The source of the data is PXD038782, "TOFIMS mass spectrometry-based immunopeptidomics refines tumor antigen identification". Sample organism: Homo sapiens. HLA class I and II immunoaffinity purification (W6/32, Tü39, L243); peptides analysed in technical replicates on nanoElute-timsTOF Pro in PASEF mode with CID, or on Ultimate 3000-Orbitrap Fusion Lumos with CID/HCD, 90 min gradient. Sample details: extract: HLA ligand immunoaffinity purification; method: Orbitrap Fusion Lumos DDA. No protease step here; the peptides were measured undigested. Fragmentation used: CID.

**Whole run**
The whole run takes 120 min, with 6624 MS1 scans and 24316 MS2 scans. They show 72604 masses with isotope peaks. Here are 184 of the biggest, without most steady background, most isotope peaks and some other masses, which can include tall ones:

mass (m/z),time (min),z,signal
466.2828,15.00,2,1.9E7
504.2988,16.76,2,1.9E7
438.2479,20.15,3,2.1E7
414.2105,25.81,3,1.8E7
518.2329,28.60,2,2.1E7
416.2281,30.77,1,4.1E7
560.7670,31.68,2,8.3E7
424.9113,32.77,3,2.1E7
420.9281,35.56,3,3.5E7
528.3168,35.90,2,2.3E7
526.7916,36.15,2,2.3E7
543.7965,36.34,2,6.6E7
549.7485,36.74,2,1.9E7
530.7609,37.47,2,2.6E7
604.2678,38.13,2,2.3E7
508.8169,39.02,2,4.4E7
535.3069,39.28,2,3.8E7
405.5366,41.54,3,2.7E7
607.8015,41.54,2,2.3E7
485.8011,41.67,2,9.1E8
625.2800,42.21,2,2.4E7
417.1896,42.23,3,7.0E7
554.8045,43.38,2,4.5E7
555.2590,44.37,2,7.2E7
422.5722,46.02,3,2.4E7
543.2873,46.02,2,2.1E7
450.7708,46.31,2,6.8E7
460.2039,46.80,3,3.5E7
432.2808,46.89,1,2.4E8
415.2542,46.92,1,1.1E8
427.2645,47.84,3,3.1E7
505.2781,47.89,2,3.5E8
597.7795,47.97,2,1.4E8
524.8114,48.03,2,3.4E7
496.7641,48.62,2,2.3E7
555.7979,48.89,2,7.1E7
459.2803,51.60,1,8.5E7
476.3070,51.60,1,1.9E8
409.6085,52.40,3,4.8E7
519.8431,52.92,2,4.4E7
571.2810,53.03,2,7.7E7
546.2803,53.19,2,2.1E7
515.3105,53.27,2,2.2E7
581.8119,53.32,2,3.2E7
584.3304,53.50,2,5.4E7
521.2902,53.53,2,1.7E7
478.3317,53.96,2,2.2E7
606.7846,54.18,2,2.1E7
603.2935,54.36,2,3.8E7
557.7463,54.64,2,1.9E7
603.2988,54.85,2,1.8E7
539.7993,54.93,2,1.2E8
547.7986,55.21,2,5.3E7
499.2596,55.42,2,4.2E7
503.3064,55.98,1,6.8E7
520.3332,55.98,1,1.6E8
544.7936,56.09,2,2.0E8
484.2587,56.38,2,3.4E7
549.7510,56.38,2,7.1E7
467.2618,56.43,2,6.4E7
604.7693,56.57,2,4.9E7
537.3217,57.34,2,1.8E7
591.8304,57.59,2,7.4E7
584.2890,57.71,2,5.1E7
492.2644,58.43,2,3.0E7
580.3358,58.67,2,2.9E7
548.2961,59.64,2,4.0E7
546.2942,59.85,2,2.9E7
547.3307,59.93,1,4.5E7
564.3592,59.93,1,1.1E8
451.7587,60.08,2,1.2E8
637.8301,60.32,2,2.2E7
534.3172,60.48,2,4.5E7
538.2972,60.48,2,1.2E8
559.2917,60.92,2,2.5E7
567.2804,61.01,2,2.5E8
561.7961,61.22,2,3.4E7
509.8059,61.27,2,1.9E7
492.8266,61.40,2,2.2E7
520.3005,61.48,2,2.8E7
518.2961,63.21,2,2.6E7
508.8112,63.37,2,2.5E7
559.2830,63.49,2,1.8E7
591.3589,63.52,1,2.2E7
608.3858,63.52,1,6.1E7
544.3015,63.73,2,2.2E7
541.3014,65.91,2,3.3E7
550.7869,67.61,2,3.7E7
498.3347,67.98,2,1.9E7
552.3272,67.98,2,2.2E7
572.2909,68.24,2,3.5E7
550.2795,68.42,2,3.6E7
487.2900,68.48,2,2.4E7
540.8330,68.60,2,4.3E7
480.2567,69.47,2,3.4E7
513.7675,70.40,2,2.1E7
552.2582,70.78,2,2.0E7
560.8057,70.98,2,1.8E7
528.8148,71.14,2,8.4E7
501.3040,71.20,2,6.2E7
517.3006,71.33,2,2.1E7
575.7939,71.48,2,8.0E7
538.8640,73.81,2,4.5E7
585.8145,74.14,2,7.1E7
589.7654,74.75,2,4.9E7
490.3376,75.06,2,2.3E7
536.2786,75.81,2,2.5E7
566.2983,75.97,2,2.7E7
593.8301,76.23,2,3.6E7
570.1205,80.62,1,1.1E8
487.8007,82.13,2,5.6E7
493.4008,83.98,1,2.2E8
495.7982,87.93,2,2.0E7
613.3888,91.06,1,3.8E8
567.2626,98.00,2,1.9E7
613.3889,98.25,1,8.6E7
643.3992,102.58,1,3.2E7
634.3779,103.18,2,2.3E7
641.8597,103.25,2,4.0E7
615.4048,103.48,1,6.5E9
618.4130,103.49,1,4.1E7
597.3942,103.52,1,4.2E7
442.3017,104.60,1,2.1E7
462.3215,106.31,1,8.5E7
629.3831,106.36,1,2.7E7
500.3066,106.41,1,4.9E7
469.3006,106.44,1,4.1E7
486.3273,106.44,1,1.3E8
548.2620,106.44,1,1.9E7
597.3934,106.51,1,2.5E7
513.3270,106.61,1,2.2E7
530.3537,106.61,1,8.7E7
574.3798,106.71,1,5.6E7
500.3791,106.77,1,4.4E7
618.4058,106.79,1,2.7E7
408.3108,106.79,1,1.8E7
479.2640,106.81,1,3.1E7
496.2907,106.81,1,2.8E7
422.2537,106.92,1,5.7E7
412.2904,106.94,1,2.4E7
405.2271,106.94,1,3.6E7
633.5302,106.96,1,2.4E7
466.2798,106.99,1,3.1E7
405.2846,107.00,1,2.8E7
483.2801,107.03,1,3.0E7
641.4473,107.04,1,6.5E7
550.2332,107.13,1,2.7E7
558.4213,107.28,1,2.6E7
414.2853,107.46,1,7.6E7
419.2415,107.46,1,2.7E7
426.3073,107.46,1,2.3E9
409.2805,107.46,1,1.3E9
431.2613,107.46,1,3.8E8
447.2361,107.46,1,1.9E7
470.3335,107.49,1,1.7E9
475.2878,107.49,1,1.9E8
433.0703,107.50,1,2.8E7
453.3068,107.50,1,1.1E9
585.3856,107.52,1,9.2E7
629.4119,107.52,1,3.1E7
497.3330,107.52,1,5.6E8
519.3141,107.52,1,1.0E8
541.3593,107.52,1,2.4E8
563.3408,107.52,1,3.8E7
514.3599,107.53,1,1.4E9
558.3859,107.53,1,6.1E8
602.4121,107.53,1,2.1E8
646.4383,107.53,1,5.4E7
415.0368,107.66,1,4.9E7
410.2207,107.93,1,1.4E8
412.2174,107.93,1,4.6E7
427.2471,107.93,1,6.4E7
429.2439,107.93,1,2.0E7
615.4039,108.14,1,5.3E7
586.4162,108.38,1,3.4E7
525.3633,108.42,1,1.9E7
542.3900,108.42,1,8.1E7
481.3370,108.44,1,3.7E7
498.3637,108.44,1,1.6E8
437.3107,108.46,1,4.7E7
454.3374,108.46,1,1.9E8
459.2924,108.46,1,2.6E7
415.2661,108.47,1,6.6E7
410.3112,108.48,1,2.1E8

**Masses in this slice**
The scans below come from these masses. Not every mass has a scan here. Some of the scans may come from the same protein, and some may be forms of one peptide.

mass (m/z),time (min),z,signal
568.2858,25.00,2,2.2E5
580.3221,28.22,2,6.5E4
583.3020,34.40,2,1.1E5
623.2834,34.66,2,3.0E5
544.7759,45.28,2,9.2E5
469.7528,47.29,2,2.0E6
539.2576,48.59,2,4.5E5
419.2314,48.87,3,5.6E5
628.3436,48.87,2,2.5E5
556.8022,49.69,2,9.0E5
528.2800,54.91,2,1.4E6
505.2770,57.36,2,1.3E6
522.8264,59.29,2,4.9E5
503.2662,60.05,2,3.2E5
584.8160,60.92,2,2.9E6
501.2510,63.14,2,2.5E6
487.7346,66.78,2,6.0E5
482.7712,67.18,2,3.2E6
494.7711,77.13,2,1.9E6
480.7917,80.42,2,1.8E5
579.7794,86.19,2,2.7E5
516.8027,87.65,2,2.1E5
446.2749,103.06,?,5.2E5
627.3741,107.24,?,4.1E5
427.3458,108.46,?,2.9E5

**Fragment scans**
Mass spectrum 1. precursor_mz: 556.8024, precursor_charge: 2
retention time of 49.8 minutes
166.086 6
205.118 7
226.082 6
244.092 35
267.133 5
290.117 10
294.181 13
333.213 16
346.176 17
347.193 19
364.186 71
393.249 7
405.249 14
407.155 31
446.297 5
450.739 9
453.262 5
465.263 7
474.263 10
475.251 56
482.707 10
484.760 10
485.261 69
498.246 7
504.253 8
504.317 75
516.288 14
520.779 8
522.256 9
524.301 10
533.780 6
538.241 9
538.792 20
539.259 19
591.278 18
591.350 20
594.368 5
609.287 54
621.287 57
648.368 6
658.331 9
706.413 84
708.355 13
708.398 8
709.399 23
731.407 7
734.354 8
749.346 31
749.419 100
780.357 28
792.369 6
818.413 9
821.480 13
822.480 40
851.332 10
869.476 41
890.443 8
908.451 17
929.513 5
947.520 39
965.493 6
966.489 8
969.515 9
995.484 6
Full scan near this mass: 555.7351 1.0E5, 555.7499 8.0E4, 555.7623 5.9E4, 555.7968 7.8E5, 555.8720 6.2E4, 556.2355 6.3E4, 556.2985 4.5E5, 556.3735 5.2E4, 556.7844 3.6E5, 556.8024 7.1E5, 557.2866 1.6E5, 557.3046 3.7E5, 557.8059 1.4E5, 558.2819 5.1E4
Best hit: KYIVSGTPTF
Certainty: very high, 99%
Source protein: Neuronal cell adhesion molecule (NRCAM, Q92823)
Fragment annotation:
166.09 y1
267.13 y2
346.18 y3-H2O
364.19 y3
405.25 b3
474.26 b9(2+)
504.32 b4
522.26 y5
591.28 y6-H2O
591.35 b5
609.29 y6
648.37 b6
708.36 y7
731.41 b7-H2O
749.42 b7
929.51 b9-H2O
947.52 b9
966.49 y9-H2O
Probably co-isolated: DQYPYLKSV (2+, m/z 556.78): y2 205.12, b2 244.09, y3 333.21, b3 407.16, y4 446.30, y6 706.41, b6 780.36, y7 869.48, b7 908.45, b8 995.48

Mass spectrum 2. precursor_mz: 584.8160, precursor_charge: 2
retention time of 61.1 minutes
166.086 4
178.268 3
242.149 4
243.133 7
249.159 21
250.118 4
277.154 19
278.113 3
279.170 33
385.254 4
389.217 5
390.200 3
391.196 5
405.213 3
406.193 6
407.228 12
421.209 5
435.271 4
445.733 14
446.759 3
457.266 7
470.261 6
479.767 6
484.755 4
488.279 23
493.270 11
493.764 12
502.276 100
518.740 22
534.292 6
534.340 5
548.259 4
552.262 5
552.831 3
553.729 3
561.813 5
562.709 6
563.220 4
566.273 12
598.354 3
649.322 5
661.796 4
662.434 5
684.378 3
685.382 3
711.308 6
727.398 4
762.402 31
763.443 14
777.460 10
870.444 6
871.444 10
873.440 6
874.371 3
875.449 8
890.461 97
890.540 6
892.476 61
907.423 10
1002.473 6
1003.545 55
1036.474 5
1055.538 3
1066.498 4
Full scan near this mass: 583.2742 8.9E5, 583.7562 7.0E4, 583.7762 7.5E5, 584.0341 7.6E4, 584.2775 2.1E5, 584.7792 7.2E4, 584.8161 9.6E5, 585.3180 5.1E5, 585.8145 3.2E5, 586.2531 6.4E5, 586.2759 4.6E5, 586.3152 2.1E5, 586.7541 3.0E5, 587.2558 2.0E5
Best hit: LYEKDIQLF
Certainty: very high, 99%
Source protein: AKT-interacting protein (AKTIP, Q9H8T0)
Fragment annotation:
166.09 y1
242.15 int(IQ)
249.16 a2
277.15 b2
279.17 y2
389.22 y3-H2O
390.20 y3-NH3
406.19 b3
407.23 y3
421.21 int(YEK)
445.73 b7(2+)
470.26 int(DIQL)
493.27 b8-H2O(2+)
493.76 b8-NH3(2+)
502.28 b8(2+)
534.29 b4
649.32 b5
762.40 b6
873.44 b7-NH3
875.45 y7-NH3
890.46 b7
892.48 y7
1003.55 b8
1055.54 y8

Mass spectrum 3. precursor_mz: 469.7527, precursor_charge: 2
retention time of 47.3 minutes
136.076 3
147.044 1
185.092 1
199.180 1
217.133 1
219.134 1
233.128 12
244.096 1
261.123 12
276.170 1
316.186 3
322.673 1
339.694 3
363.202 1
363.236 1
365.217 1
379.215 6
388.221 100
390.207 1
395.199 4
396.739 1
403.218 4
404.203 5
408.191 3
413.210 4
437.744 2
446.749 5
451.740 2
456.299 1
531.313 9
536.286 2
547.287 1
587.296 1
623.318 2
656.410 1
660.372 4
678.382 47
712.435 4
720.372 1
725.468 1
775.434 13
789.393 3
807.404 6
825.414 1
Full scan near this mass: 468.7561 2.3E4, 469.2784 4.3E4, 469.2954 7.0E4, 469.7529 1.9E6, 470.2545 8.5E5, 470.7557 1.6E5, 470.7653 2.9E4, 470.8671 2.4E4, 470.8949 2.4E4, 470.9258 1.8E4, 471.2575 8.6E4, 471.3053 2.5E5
Best hit: YPFKSPSI
Certainty: very high, 99%
Source protein: Ubiquitin-conjugating enzyme E2 H (UBE2H, P62256)
Fragment annotation:
136.08 imm. Y
185.09 int(SP)
219.13 y2
233.13 a2
261.12 b2
276.17 int(FK)
316.19 y3
339.69 y6(2+)
363.20 int(FKS)
379.22 y7-H2O(2+)
388.22 y7(2+)
395.20 b7-H2O(2+)
403.22 y4
404.20 b7(2+)
408.19 b3
531.31 y5
536.29 b4
623.32 b5
660.37 y6-H2O
678.38 y6
720.37 b6
775.43 y7
789.39 b7-H2O
807.40 b7

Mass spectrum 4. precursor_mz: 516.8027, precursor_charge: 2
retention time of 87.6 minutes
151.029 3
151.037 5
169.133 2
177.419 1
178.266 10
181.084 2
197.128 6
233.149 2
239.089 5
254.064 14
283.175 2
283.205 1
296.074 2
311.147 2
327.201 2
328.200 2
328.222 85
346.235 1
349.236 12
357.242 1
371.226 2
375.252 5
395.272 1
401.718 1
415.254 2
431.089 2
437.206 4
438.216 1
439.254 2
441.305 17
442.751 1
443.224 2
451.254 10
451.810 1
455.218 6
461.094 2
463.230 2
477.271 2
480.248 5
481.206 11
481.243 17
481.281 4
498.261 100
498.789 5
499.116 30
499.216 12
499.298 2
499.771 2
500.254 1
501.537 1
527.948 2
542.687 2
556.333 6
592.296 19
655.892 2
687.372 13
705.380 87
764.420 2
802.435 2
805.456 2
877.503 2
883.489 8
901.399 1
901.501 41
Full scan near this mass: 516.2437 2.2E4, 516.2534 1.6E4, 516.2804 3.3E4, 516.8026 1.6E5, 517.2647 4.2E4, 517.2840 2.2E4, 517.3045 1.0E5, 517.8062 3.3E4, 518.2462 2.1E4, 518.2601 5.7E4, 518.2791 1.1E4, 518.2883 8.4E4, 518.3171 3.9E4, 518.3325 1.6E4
Best hit: VYTLDIPVL
Certainty: very high, 99%
Source protein: ATPase family AAA domain-containing protein 2 (ATAD2, Q6PL18)
Fragment annotation:
169.13 int(PV-CO)
197.13 int(PV)
328.22 y3
439.25 int(LDIP)
441.31 y4
477.27 b4
556.33 y5
592.30 b5
687.37 b6-H2O
705.38 b6
802.44 b7
883.49 b8-H2O
901.50 b8

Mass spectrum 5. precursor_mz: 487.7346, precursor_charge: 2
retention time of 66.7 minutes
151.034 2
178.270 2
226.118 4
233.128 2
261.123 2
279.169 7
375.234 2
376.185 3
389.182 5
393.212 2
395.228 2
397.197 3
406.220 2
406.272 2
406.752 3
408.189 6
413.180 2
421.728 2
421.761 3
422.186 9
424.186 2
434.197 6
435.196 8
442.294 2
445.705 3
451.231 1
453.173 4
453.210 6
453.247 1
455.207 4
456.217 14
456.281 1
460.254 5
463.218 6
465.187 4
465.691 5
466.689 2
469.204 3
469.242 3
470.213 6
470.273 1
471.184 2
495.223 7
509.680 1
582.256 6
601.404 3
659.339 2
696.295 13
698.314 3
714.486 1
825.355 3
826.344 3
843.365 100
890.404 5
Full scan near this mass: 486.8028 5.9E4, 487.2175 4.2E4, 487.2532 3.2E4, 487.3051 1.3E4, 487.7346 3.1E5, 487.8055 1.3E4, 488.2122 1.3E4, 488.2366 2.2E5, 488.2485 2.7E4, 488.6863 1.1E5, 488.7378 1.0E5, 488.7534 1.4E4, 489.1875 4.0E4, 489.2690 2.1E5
Best hit: YPYASNFL
Certainty: very high, 98%
Source protein: Lysosomal Pro-X carboxypeptidase (PRCP, P42785)
Fragment annotation:
233.13 a2
261.12 b2
279.17 y2
376.19 y3-NH3
393.21 y3
424.19 b3
463.22 y4-NH3
495.22 b4
582.26 b5
696.30 b6
825.36 b7-H2O
826.34 b7-NH3
843.37 b7

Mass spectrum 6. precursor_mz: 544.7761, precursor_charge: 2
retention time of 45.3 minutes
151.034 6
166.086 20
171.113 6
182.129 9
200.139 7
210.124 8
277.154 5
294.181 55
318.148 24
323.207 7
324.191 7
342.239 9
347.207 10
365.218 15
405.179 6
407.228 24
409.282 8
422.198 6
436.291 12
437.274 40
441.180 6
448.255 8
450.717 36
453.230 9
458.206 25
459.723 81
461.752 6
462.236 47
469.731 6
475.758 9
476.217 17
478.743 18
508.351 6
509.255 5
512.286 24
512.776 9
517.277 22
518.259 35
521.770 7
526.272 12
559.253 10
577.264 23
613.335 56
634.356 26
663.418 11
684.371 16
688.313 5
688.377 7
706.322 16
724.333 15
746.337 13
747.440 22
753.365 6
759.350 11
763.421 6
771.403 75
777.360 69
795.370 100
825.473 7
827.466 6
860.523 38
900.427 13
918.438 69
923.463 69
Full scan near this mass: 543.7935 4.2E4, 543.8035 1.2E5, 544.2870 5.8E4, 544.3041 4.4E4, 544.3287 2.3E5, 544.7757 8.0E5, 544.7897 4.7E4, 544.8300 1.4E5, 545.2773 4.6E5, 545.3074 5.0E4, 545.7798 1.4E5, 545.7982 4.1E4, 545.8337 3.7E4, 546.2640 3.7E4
Best hit: AVM(ox)SATFAKF
Certainty: very high, 99%
Source protein: Cytoplasmic dynein 1 intermediate chain 2 (DYNC1I2, Q13409)
Fragment annotation:
166.09 y1
171.11 b2
200.14 int(AK)
277.15 y2-NH3
294.18 y2
318.15 b3
347.21 y3-H2O
365.22 y3
405.18 b4
448.26 int(TFAK)
450.72 y8-H2O(2+)
453.23 b9-H2O(2+)
458.21 b5-H2O
459.72 y8(2+)
462.24 b9(2+)
476.22 b5
509.26 y9(2+)
512.29 y4
512.78 p-CH4SO(2+)
559.25 b6-H2O
577.26 b6
613.34 y5
684.37 y6
706.32 b7-H2O
724.33 b7
771.40 y7
777.36 b8-H2O
795.37 b8
900.43 y8-H2O
918.44 y8
923.46 b9

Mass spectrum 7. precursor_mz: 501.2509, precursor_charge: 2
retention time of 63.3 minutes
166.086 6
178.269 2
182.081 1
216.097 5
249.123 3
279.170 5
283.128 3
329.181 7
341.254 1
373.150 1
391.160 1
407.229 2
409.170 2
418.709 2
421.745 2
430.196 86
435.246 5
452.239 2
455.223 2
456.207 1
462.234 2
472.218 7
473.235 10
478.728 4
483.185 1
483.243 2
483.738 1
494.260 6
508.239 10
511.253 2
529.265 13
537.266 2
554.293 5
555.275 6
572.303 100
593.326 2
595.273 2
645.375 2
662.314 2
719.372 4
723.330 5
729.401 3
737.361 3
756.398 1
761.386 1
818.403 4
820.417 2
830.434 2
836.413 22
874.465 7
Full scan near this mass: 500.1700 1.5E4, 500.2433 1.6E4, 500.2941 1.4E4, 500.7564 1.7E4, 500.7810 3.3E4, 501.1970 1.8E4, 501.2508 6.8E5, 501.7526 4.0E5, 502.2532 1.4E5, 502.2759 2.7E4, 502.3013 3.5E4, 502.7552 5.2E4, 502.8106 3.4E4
Best hit: SYGTVSQIF
Certainty: very high, 99%
Source protein: C-type lectin domain family 5 member A (CLEC5A, Q9NY25)
Fragment annotation:
166.09 y1
279.17 y2
391.16 b4-H2O
407.23 y3
409.17 b4
494.26 y4
508.24 b5
593.33 y5
595.27 b6
723.33 b7
818.40 b8-H2O
836.41 b8
Probably co-isolated: GTSNLVFTY (2+, m/z 501.25): y1 182.08, y2 283.13, y3 430.20, b5 473.24, y4 529.27, b6 572.30, b7 719.37, b8 820.42

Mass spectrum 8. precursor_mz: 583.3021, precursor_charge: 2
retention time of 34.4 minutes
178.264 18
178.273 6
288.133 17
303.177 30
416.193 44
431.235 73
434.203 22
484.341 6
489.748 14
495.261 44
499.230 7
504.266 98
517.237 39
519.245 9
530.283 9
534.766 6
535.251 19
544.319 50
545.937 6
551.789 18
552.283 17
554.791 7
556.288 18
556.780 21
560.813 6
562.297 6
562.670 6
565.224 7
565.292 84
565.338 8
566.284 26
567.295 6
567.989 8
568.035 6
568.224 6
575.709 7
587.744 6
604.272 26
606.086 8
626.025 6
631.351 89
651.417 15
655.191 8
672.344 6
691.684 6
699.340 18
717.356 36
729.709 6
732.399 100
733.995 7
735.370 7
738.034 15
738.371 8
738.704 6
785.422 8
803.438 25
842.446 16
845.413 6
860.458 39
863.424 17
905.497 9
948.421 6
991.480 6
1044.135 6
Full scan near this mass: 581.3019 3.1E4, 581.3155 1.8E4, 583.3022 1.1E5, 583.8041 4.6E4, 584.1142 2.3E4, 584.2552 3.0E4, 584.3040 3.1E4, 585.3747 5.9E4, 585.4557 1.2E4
Best hit: GTFGATSLQQR
Certainty: very high, 99%
Source protein: Dynein axonemal assembly factor 10 (DNAAF10, Q96MX6)
Fragment annotation:
288.13 b3-H2O
303.18 y2
416.19 b5-H2O
431.24 y3
434.20 b5
495.26 y9-H2O(2+)
504.27 y9(2+)
517.24 b6-H2O
535.25 b6
544.32 y4
554.79 y10(2+)
604.27 b7-H2O
631.35 y5
717.36 b8-H2O
732.40 y6
735.37 b8
785.42 y7-H2O
803.44 y7
842.45 y8-H2O
845.41 b9-H2O
860.46 y8
863.42 b9
991.48 b10

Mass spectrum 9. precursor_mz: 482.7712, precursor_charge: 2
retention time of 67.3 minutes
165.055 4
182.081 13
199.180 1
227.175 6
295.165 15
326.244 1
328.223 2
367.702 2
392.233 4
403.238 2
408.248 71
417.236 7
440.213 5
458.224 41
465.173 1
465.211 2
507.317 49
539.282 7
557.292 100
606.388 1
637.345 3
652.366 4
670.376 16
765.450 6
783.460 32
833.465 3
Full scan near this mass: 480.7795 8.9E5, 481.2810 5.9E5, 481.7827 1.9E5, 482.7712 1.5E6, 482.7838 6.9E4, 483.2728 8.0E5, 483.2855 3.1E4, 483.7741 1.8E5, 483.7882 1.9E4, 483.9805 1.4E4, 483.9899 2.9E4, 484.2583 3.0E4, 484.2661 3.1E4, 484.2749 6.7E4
Best hit: ETLNVLLY
Certainty: low, 60%
Competing matches: ATADVVILY [very low, 30%]
Fragment annotation, assuming the first:
182.08 y1
199.18 int(LL-CO)
227.18 int(LL)
295.17 y2
326.24 int(VLL)
408.25 y3
440.21 b4-H2O
458.22 b4
507.32 y4
539.28 b5-H2O
557.29 b5
652.37 b6-H2O
670.38 b6
765.45 b7-H2O
783.46 b7

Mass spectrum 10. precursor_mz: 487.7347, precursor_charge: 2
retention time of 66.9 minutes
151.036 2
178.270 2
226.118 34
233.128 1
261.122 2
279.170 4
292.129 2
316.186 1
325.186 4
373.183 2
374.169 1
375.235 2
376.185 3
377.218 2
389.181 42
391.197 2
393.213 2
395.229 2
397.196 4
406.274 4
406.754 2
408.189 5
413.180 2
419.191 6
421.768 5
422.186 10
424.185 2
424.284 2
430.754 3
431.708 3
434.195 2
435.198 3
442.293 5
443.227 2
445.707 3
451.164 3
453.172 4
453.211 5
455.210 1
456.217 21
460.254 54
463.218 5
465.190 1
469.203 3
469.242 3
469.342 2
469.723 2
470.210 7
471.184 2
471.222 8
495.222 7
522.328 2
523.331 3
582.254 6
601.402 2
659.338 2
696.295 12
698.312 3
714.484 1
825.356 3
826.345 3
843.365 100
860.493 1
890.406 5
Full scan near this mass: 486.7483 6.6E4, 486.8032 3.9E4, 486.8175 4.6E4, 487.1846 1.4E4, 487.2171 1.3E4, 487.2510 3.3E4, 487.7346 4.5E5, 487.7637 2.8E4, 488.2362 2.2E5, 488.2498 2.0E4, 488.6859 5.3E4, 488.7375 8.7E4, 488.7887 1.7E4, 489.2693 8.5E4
The same precursor as scan 5 and at about the same time. Shared peaks include that scan's b2, b3, b4, b5, b6, b7, y2 and y3.
Best hit: YPYASNFL
Certainty: very high, 98%
Source protein: Lysosomal Pro-X carboxypeptidase (PRCP, P42785)
Fragment annotation:
233.13 a2
261.12 b2
279.17 y2
376.19 y3-NH3
393.21 y3
419.19 int(PYAS)
424.19 b3
463.22 y4-NH3
495.22 b4
582.25 b5
696.30 b6
825.36 b7-H2O
826.35 b7-NH3
843.37 b7

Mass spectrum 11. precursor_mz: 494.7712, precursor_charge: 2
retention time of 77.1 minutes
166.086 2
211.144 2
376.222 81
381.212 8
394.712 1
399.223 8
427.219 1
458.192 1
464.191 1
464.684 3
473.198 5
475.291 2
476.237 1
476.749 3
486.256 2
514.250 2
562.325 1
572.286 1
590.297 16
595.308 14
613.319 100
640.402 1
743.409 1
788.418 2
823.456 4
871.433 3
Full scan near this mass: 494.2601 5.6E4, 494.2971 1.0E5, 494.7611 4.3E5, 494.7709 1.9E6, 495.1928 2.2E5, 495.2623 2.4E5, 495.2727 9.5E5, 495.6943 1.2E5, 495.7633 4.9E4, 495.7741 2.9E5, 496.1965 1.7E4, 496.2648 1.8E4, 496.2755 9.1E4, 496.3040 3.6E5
Best hit: SLPESVPLF
Certainty: very high, 99%
Source protein: C-myc promoter-binding protein (DENND4A, Q7Z401)
Fragment annotation:
166.09 y1
211.14 int(LP)
376.22 y3
399.22 a4
427.22 b4
475.29 y4
486.26 p-NH3(2+)
514.25 b5
562.33 y5
595.31 b6-H2O
613.32 b6
788.42 y7
823.46 b8

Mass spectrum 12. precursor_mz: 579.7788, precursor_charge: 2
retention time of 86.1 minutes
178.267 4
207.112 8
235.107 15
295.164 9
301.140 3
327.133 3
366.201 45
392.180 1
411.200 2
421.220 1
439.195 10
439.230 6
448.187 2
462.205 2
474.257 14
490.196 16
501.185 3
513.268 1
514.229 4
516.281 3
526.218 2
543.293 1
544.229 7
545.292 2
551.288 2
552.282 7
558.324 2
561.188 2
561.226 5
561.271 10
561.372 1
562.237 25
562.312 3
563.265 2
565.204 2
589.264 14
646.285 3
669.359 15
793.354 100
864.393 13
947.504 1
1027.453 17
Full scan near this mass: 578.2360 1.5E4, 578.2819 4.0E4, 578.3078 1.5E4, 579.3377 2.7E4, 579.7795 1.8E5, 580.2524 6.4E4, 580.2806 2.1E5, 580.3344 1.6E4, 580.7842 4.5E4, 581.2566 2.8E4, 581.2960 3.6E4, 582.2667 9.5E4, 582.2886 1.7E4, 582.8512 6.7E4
Best hit: YYYVGFAYL
Certainty: very high, 99%
Source protein: Eukaryotic translation initiation factor 3 subunit L (EIF3L, Q9Y262)
Fragment annotation:
207.11 int(AY-CO)
235.11 int(AY)
295.16 y2
327.13 b2
366.20 y3
439.20 int(GFAY)
462.21 a3
490.20 b3
513.27 y4
561.27 a4
589.26 b4
646.29 b5
669.36 y6
793.35 b6
864.39 b7
1027.45 b8

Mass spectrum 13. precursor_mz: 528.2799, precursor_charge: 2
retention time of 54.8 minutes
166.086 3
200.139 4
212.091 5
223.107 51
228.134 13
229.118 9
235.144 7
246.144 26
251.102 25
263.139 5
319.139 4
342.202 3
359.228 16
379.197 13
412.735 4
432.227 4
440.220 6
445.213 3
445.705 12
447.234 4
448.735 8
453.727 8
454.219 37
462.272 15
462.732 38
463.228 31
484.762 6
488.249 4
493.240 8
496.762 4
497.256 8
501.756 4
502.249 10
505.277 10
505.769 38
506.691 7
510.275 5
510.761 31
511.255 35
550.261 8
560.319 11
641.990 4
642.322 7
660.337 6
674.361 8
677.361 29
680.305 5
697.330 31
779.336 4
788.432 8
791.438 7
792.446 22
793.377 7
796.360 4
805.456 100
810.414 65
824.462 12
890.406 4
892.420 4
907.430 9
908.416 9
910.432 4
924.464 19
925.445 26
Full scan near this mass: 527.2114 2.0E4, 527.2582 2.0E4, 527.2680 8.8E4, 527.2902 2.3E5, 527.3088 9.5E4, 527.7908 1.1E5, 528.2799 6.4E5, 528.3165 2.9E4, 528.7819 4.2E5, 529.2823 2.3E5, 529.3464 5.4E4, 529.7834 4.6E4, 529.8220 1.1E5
Best hit: SYKNGFLNL
Certainty: very high, 99%
Source protein: Ubiquitin-like modifier-activating enzyme 1 (UBA1, P22314)
Fragment annotation:
223.11 a2
228.13 y2-H2O
229.12 y2-NH3
246.14 y2
251.10 b2
319.14 int(NGF)
342.20 y3-NH3
359.23 y3
379.20 b3
447.23 int(KNGF)
453.73 b8-H2O(2+)
454.22 b8-NH3(2+)
462.73 b8(2+)
463.23 int(YKNG)
484.76 y8(2+)
493.24 b4
550.26 b5
660.34 y6-NH3
677.36 y6
680.31 b6-NH3
697.33 b6
788.43 y7-NH3
805.46 y7
810.41 b7
907.43 b8-NH3
924.46 b8

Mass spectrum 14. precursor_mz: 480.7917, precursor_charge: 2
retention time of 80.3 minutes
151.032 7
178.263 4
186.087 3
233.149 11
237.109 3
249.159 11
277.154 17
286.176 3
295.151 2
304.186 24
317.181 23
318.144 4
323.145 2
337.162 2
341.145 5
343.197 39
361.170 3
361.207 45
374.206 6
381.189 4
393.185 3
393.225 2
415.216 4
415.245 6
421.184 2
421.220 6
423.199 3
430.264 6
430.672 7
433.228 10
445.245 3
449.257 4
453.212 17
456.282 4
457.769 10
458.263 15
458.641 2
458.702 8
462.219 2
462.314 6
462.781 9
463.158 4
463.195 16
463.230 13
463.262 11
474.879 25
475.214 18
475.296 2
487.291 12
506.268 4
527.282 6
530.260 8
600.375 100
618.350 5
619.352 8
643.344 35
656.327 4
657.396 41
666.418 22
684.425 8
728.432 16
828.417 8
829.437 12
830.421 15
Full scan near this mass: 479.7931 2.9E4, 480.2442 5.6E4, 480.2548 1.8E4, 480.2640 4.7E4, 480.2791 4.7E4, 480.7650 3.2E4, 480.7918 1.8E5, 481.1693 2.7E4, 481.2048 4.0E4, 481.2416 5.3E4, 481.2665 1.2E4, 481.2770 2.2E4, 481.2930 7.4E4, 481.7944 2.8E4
Best hit: IYPLLGATL
Certainty: very high, 99%
Source protein: RNA N(6)-adenosine-methyltransferase METTL16 (METTL16, Q86W50)
Fragment annotation:
233.15 y2
249.16 a2
277.15 b2
286.18 y3-H2O
304.19 y3
343.20 y4-H2O
361.21 y4
374.21 b3
456.28 y5-H2O
487.29 b4
600.38 b5
657.40 b6
666.42 y7-H2O
684.43 y7
728.43 b7

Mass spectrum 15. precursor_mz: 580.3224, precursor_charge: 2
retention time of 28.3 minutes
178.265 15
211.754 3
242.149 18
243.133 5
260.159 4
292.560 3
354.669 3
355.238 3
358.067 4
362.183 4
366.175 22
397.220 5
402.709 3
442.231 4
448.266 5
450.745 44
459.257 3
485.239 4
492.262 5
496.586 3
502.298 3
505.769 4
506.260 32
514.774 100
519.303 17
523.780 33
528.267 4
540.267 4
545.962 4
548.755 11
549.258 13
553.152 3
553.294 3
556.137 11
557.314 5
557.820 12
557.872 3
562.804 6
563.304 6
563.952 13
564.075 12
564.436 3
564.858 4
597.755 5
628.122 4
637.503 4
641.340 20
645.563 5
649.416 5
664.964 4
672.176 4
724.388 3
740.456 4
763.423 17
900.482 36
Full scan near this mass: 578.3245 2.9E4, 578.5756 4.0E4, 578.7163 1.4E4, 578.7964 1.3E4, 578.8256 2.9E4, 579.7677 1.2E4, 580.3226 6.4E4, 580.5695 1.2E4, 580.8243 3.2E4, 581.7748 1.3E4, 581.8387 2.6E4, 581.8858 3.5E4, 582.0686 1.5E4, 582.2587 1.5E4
Best hit: RYKAPFHQL
Certainty: very high, 99%
Source protein: SWI/SNF-related matrix-associated actin-dependent regulator of chromatin subfamily A member 5 (SMARCA5, O60264) (or a close relative)
Fragment annotation:
242.15 y2-H2O
243.13 y2-NH3
260.16 y2
397.22 y3
442.23 b7-NH3(2+)
448.27 b3
450.75 b7(2+)
505.77 b8-H2O(2+)
506.26 b8-NH3(2+)
514.77 b8(2+)
519.30 b4
641.34 y5
763.42 b6
900.48 b7

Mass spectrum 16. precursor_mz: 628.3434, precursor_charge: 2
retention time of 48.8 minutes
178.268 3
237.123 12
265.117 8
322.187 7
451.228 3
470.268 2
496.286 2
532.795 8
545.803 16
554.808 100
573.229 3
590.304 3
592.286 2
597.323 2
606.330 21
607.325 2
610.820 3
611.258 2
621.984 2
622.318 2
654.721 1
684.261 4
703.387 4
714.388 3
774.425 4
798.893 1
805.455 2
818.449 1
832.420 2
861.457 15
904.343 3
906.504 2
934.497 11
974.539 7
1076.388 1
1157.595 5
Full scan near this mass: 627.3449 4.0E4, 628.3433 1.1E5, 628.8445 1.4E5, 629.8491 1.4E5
Best hit: TYISAIRERF
Certainty: very high, 99%
Source protein: Nuclear RNA export factor 1 (NXF1, Q9UBU9)
Fragment annotation:
237.12 a2
265.12 b2
322.19 y2
451.23 y3
470.27 int(AIRE)
496.29 y8(2+)
545.80 b9(2+)
590.30 y4-NH3
607.33 y4
703.39 y5-NH3
774.43 y6-NH3
805.46 b7
861.46 y7-NH3
906.50 a8
934.50 b8
974.54 y8-NH3

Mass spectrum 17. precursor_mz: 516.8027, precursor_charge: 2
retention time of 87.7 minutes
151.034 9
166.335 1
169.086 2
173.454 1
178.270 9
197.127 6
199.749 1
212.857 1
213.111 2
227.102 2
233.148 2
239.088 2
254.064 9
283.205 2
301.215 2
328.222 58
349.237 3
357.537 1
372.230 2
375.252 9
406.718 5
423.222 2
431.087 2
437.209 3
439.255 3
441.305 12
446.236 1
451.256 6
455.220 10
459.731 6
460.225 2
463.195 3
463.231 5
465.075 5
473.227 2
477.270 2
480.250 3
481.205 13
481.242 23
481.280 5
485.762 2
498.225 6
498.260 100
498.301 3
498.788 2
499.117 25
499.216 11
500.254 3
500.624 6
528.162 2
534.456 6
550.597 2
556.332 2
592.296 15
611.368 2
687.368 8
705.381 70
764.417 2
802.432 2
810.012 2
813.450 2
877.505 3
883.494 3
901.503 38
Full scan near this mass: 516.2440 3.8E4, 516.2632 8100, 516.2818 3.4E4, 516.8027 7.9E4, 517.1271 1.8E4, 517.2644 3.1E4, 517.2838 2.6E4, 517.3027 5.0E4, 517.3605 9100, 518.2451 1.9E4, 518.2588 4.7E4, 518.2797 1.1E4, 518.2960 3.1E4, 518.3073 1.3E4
The same precursor as scan 4 and at about the same time. The peaks in common include that scan's b4, b5, b6, b7, b8, y3, y4 and y5.
Best hit: VYTLDIPVL
Certainty: very high, 99%
Source protein: ATPase family AAA domain-containing protein 2 (ATAD2, Q6PL18)
Fragment annotation:
328.22 y3
439.26 int(LDIP)
441.31 y4
477.27 b4
556.33 y5
592.30 b5
687.37 b6-H2O
705.38 b6
802.43 b7
883.49 b8-H2O
901.50 b8

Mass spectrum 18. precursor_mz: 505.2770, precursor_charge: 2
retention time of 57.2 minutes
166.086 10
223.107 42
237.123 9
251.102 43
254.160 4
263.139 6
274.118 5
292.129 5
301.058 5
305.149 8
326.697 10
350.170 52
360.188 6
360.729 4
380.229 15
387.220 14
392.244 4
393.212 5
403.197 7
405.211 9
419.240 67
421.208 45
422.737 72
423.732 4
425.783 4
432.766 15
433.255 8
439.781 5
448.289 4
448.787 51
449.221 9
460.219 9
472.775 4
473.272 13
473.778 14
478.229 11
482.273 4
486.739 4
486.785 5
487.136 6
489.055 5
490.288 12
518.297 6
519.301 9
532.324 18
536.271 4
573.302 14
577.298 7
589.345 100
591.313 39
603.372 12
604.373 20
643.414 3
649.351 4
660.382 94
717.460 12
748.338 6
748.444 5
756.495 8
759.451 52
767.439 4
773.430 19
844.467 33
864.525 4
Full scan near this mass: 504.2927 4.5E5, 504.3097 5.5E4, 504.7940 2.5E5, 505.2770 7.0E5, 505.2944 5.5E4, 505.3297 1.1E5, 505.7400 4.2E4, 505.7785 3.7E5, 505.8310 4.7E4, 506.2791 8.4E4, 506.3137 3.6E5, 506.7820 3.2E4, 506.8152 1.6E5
Best hit: SYVAGLPRF
Certainty: very high, 99%
Source protein: Kelch-like protein 36 (KLHL36, Q8N4N3)
Fragment annotation:
166.09 y1
223.11 a2
251.10 b2
254.16 int(PR)
263.14 int(YV)
350.17 b3
380.23 y7(2+)
393.21 a4
403.20 b4-H2O
419.24 y3
421.21 b4
422.74 b8(2+)
460.22 b5-H2O
478.23 b5
532.32 y4
573.30 b6-H2O
589.35 y5
591.31 b6
660.38 y6
759.45 y7
844.47 b8

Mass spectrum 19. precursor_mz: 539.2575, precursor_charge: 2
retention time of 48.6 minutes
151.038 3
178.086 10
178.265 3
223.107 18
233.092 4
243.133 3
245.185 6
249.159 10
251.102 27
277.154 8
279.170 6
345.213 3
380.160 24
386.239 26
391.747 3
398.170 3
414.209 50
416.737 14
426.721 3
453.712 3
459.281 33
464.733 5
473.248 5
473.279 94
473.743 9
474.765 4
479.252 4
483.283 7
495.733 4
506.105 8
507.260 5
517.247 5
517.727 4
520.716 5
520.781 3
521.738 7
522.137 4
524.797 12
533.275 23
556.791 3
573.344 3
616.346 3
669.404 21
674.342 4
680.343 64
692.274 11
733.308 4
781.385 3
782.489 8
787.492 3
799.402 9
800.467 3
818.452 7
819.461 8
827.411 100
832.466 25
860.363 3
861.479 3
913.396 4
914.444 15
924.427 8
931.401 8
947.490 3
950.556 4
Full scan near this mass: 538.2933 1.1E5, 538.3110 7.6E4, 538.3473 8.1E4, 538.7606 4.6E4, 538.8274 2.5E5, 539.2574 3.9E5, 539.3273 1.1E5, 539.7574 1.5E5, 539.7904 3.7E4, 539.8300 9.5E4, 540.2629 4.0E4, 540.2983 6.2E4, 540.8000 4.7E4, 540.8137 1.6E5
Best hit: YSFFM(ox)PAAK
Certainty: very high, 99%
Source protein: Ubiquitin-like modifier-activating enzyme 1 (UBA1, P22314)
Fragment annotation:
223.11 a2
233.09 b2-H2O
251.10 b2
380.16 b3-H2O
386.24 y4
398.17 b3
414.21 y7(2+)
507.26 p-CH4SO(2+)
533.28 y5
616.35 y6-CH4SO
680.34 y6
692.27 b5
827.41 y7
860.36 b7
913.40 b8-H2O
914.44 y8
931.40 b8

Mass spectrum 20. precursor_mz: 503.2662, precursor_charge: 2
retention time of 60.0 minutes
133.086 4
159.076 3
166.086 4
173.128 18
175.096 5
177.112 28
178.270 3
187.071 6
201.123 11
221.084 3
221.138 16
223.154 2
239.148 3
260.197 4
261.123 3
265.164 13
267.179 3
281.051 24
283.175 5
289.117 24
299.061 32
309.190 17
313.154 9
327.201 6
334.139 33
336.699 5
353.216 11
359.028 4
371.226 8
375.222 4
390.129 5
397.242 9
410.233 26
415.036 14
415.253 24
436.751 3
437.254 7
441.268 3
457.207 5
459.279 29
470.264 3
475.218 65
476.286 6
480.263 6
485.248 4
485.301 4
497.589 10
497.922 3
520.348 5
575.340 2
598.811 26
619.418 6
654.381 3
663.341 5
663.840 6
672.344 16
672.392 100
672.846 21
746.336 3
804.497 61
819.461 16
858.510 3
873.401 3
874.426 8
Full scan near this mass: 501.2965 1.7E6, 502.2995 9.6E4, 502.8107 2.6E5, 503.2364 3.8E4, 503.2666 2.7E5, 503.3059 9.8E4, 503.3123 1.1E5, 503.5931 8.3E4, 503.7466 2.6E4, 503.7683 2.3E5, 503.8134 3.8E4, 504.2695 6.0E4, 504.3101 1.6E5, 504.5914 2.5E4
Best hit: DAFPSIDKI
Certainty: very high, 99%
Source protein: Alpha/beta hydrolase domain-containing protein 17C (ABHD17C, Q6PCB6)
Fragment annotation:
159.08 a2
187.07 b2
260.20 y2
334.14 b3
336.70 y6(2+)
375.22 y3
410.23 y7(2+)
436.75 y8-H2O(2+)
575.34 y5
654.38 y6-H2O
672.39 y6
746.34 b7
819.46 y7
874.43 b8
Probably co-isolated: SIGQVFLLK (2+, m/z 502.81): b2 201.12, y4 520.35, y5 619.42, y7 804.50, b8 858.51

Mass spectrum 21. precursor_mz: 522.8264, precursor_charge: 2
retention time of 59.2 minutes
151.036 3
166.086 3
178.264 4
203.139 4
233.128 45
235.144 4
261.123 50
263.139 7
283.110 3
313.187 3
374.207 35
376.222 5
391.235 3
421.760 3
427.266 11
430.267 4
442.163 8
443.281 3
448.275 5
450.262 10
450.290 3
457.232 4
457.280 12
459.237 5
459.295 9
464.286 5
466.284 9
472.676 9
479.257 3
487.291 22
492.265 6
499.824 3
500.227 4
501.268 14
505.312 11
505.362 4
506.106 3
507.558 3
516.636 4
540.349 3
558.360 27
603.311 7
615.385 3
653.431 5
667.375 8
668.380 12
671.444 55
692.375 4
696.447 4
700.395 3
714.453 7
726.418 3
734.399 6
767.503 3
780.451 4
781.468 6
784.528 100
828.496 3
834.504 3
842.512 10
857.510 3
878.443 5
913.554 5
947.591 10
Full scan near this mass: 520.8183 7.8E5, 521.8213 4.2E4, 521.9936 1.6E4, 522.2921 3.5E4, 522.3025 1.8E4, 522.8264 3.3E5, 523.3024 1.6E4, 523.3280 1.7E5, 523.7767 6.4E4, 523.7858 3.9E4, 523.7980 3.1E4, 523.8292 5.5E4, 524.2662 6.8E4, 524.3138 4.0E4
Best hit: PYLIKVQAL
Certainty: very high, 99%
Source protein: Neuronal cell adhesion molecule (NRCAM, Q92823)
Fragment annotation:
203.14 y2
233.13 a2
261.12 b2
313.19 y3-H2O
374.21 b3
421.76 b7(2+)
427.27 int(KVQA)
430.27 y4
448.28 b8-H2O(2+)
457.28 b8(2+)
459.30 a4
487.29 b4
558.36 y5
615.39 b5
671.44 y6
696.45 b6-H2O
714.45 b6
767.50 y7-NH3
784.53 y7
842.51 b7
913.55 b8
947.59 y8

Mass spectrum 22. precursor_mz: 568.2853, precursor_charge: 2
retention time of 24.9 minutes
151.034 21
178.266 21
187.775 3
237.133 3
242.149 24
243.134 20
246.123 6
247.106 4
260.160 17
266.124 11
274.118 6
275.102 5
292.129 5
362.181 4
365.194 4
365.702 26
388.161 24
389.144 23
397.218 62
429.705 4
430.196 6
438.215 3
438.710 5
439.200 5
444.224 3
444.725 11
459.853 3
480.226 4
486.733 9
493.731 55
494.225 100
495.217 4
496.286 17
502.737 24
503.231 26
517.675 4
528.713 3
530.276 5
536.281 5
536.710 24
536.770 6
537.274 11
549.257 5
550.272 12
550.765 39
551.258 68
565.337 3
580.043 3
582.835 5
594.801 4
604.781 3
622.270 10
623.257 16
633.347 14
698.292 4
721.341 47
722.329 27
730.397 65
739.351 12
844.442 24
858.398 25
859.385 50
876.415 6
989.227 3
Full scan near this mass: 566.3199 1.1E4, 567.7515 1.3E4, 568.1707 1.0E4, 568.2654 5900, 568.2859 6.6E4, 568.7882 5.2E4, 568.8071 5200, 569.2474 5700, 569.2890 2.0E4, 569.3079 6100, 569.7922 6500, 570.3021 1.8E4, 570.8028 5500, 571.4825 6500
Best hit: QYNPHVHQL
Certainty: very high, 99%
Source protein: Disks large homolog 5 (DLG5, Q8TDM6)
Fragment annotation:
237.13 int(HV)
242.15 y2-H2O
243.13 y2-NH3
260.16 y2
266.12 int(HQ)
274.12 b2-H2O
275.10 b2-NH3
292.13 b2
365.19 int(VHQ)
365.70 y6(2+)
388.16 b3-H2O
389.14 b3-NH3
397.22 y3
429.71 b7-H2O(2+)
430.20 b7-NH3(2+)
438.71 b7(2+)
493.73 b8-H2O(2+)
494.23 b8-NH3(2+)
496.29 y4
502.74 b8(2+)
622.27 b5-H2O
623.26 b5-NH3
633.35 y5
721.34 b6-H2O
722.33 b6-NH3
730.40 y6
739.35 b6
844.44 y7
858.40 b7-H2O
859.39 b7-NH3
876.42 b7

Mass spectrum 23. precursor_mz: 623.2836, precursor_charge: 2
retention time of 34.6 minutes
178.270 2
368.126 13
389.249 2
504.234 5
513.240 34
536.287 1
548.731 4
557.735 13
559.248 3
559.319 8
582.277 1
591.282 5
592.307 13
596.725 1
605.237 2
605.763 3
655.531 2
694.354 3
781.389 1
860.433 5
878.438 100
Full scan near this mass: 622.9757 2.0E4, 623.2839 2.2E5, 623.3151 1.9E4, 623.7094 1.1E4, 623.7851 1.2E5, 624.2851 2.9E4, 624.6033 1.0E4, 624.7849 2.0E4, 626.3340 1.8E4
Best hit: no peptide assigned

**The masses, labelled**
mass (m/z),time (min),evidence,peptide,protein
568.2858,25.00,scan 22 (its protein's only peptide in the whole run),QYNPHVHQL,DLG5 (rests on one peptide)
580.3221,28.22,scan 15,RYKAPFHQL,SMARCA5 (or a close relative)
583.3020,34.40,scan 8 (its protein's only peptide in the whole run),GTFGATSLQQR,DNAAF10 (rests on one peptide)
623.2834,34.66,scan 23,unknown,-
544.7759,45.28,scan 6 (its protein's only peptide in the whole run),AVM(ox)SATFAKF,DYNC1I2 (rests on one peptide)
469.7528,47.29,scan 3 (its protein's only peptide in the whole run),YPFKSPSI,UBE2H (rests on one peptide)
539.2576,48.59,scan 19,YSFFM(ox)PAAK,UBA1
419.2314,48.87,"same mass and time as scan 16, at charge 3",TYISAIRERF,NXF1
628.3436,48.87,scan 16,TYISAIRERF,NXF1
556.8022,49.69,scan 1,KYIVSGTPTF,NRCAM
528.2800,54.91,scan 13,SYKNGFLNL,UBA1
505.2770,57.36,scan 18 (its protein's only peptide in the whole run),SYVAGLPRF,KLHL36 (rests on one peptide)
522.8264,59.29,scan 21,PYLIKVQAL,NRCAM
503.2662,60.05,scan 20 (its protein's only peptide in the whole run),DAFPSIDKI,ABHD17C (rests on one peptide)
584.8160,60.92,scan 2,LYEKDIQLF,AKTIP
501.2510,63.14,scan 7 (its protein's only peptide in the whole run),SYGTVSQIF,CLEC5A (rests on one peptide)
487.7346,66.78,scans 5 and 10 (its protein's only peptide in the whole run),YPYASNFL,PRCP (rests on one peptide)
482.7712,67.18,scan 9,ETLNVLLY (uncertain),-
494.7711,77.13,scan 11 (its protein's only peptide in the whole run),SLPESVPLF,DENND4A (rests on one peptide)
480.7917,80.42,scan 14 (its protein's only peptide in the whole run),IYPLLGATL,METTL16 (rests on one peptide)
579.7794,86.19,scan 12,YYYVGFAYL,EIF3L
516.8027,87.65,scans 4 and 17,VYTLDIPVL,ATAD2
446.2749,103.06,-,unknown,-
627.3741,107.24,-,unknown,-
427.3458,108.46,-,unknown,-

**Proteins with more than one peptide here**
- Scans 1 and 21: 2 peptides of Neuronal cell adhesion molecule (NRCAM, Q92823). These scans cover residues 805-814 and 816-824 of its 1304 residues.
- Scans 13 and 19: 2 peptides of Ubiquitin-like modifier-activating enzyme 1 (UBA1, P22314). These scans cover residues 921-929 and 998-1006 of its 1058 residues.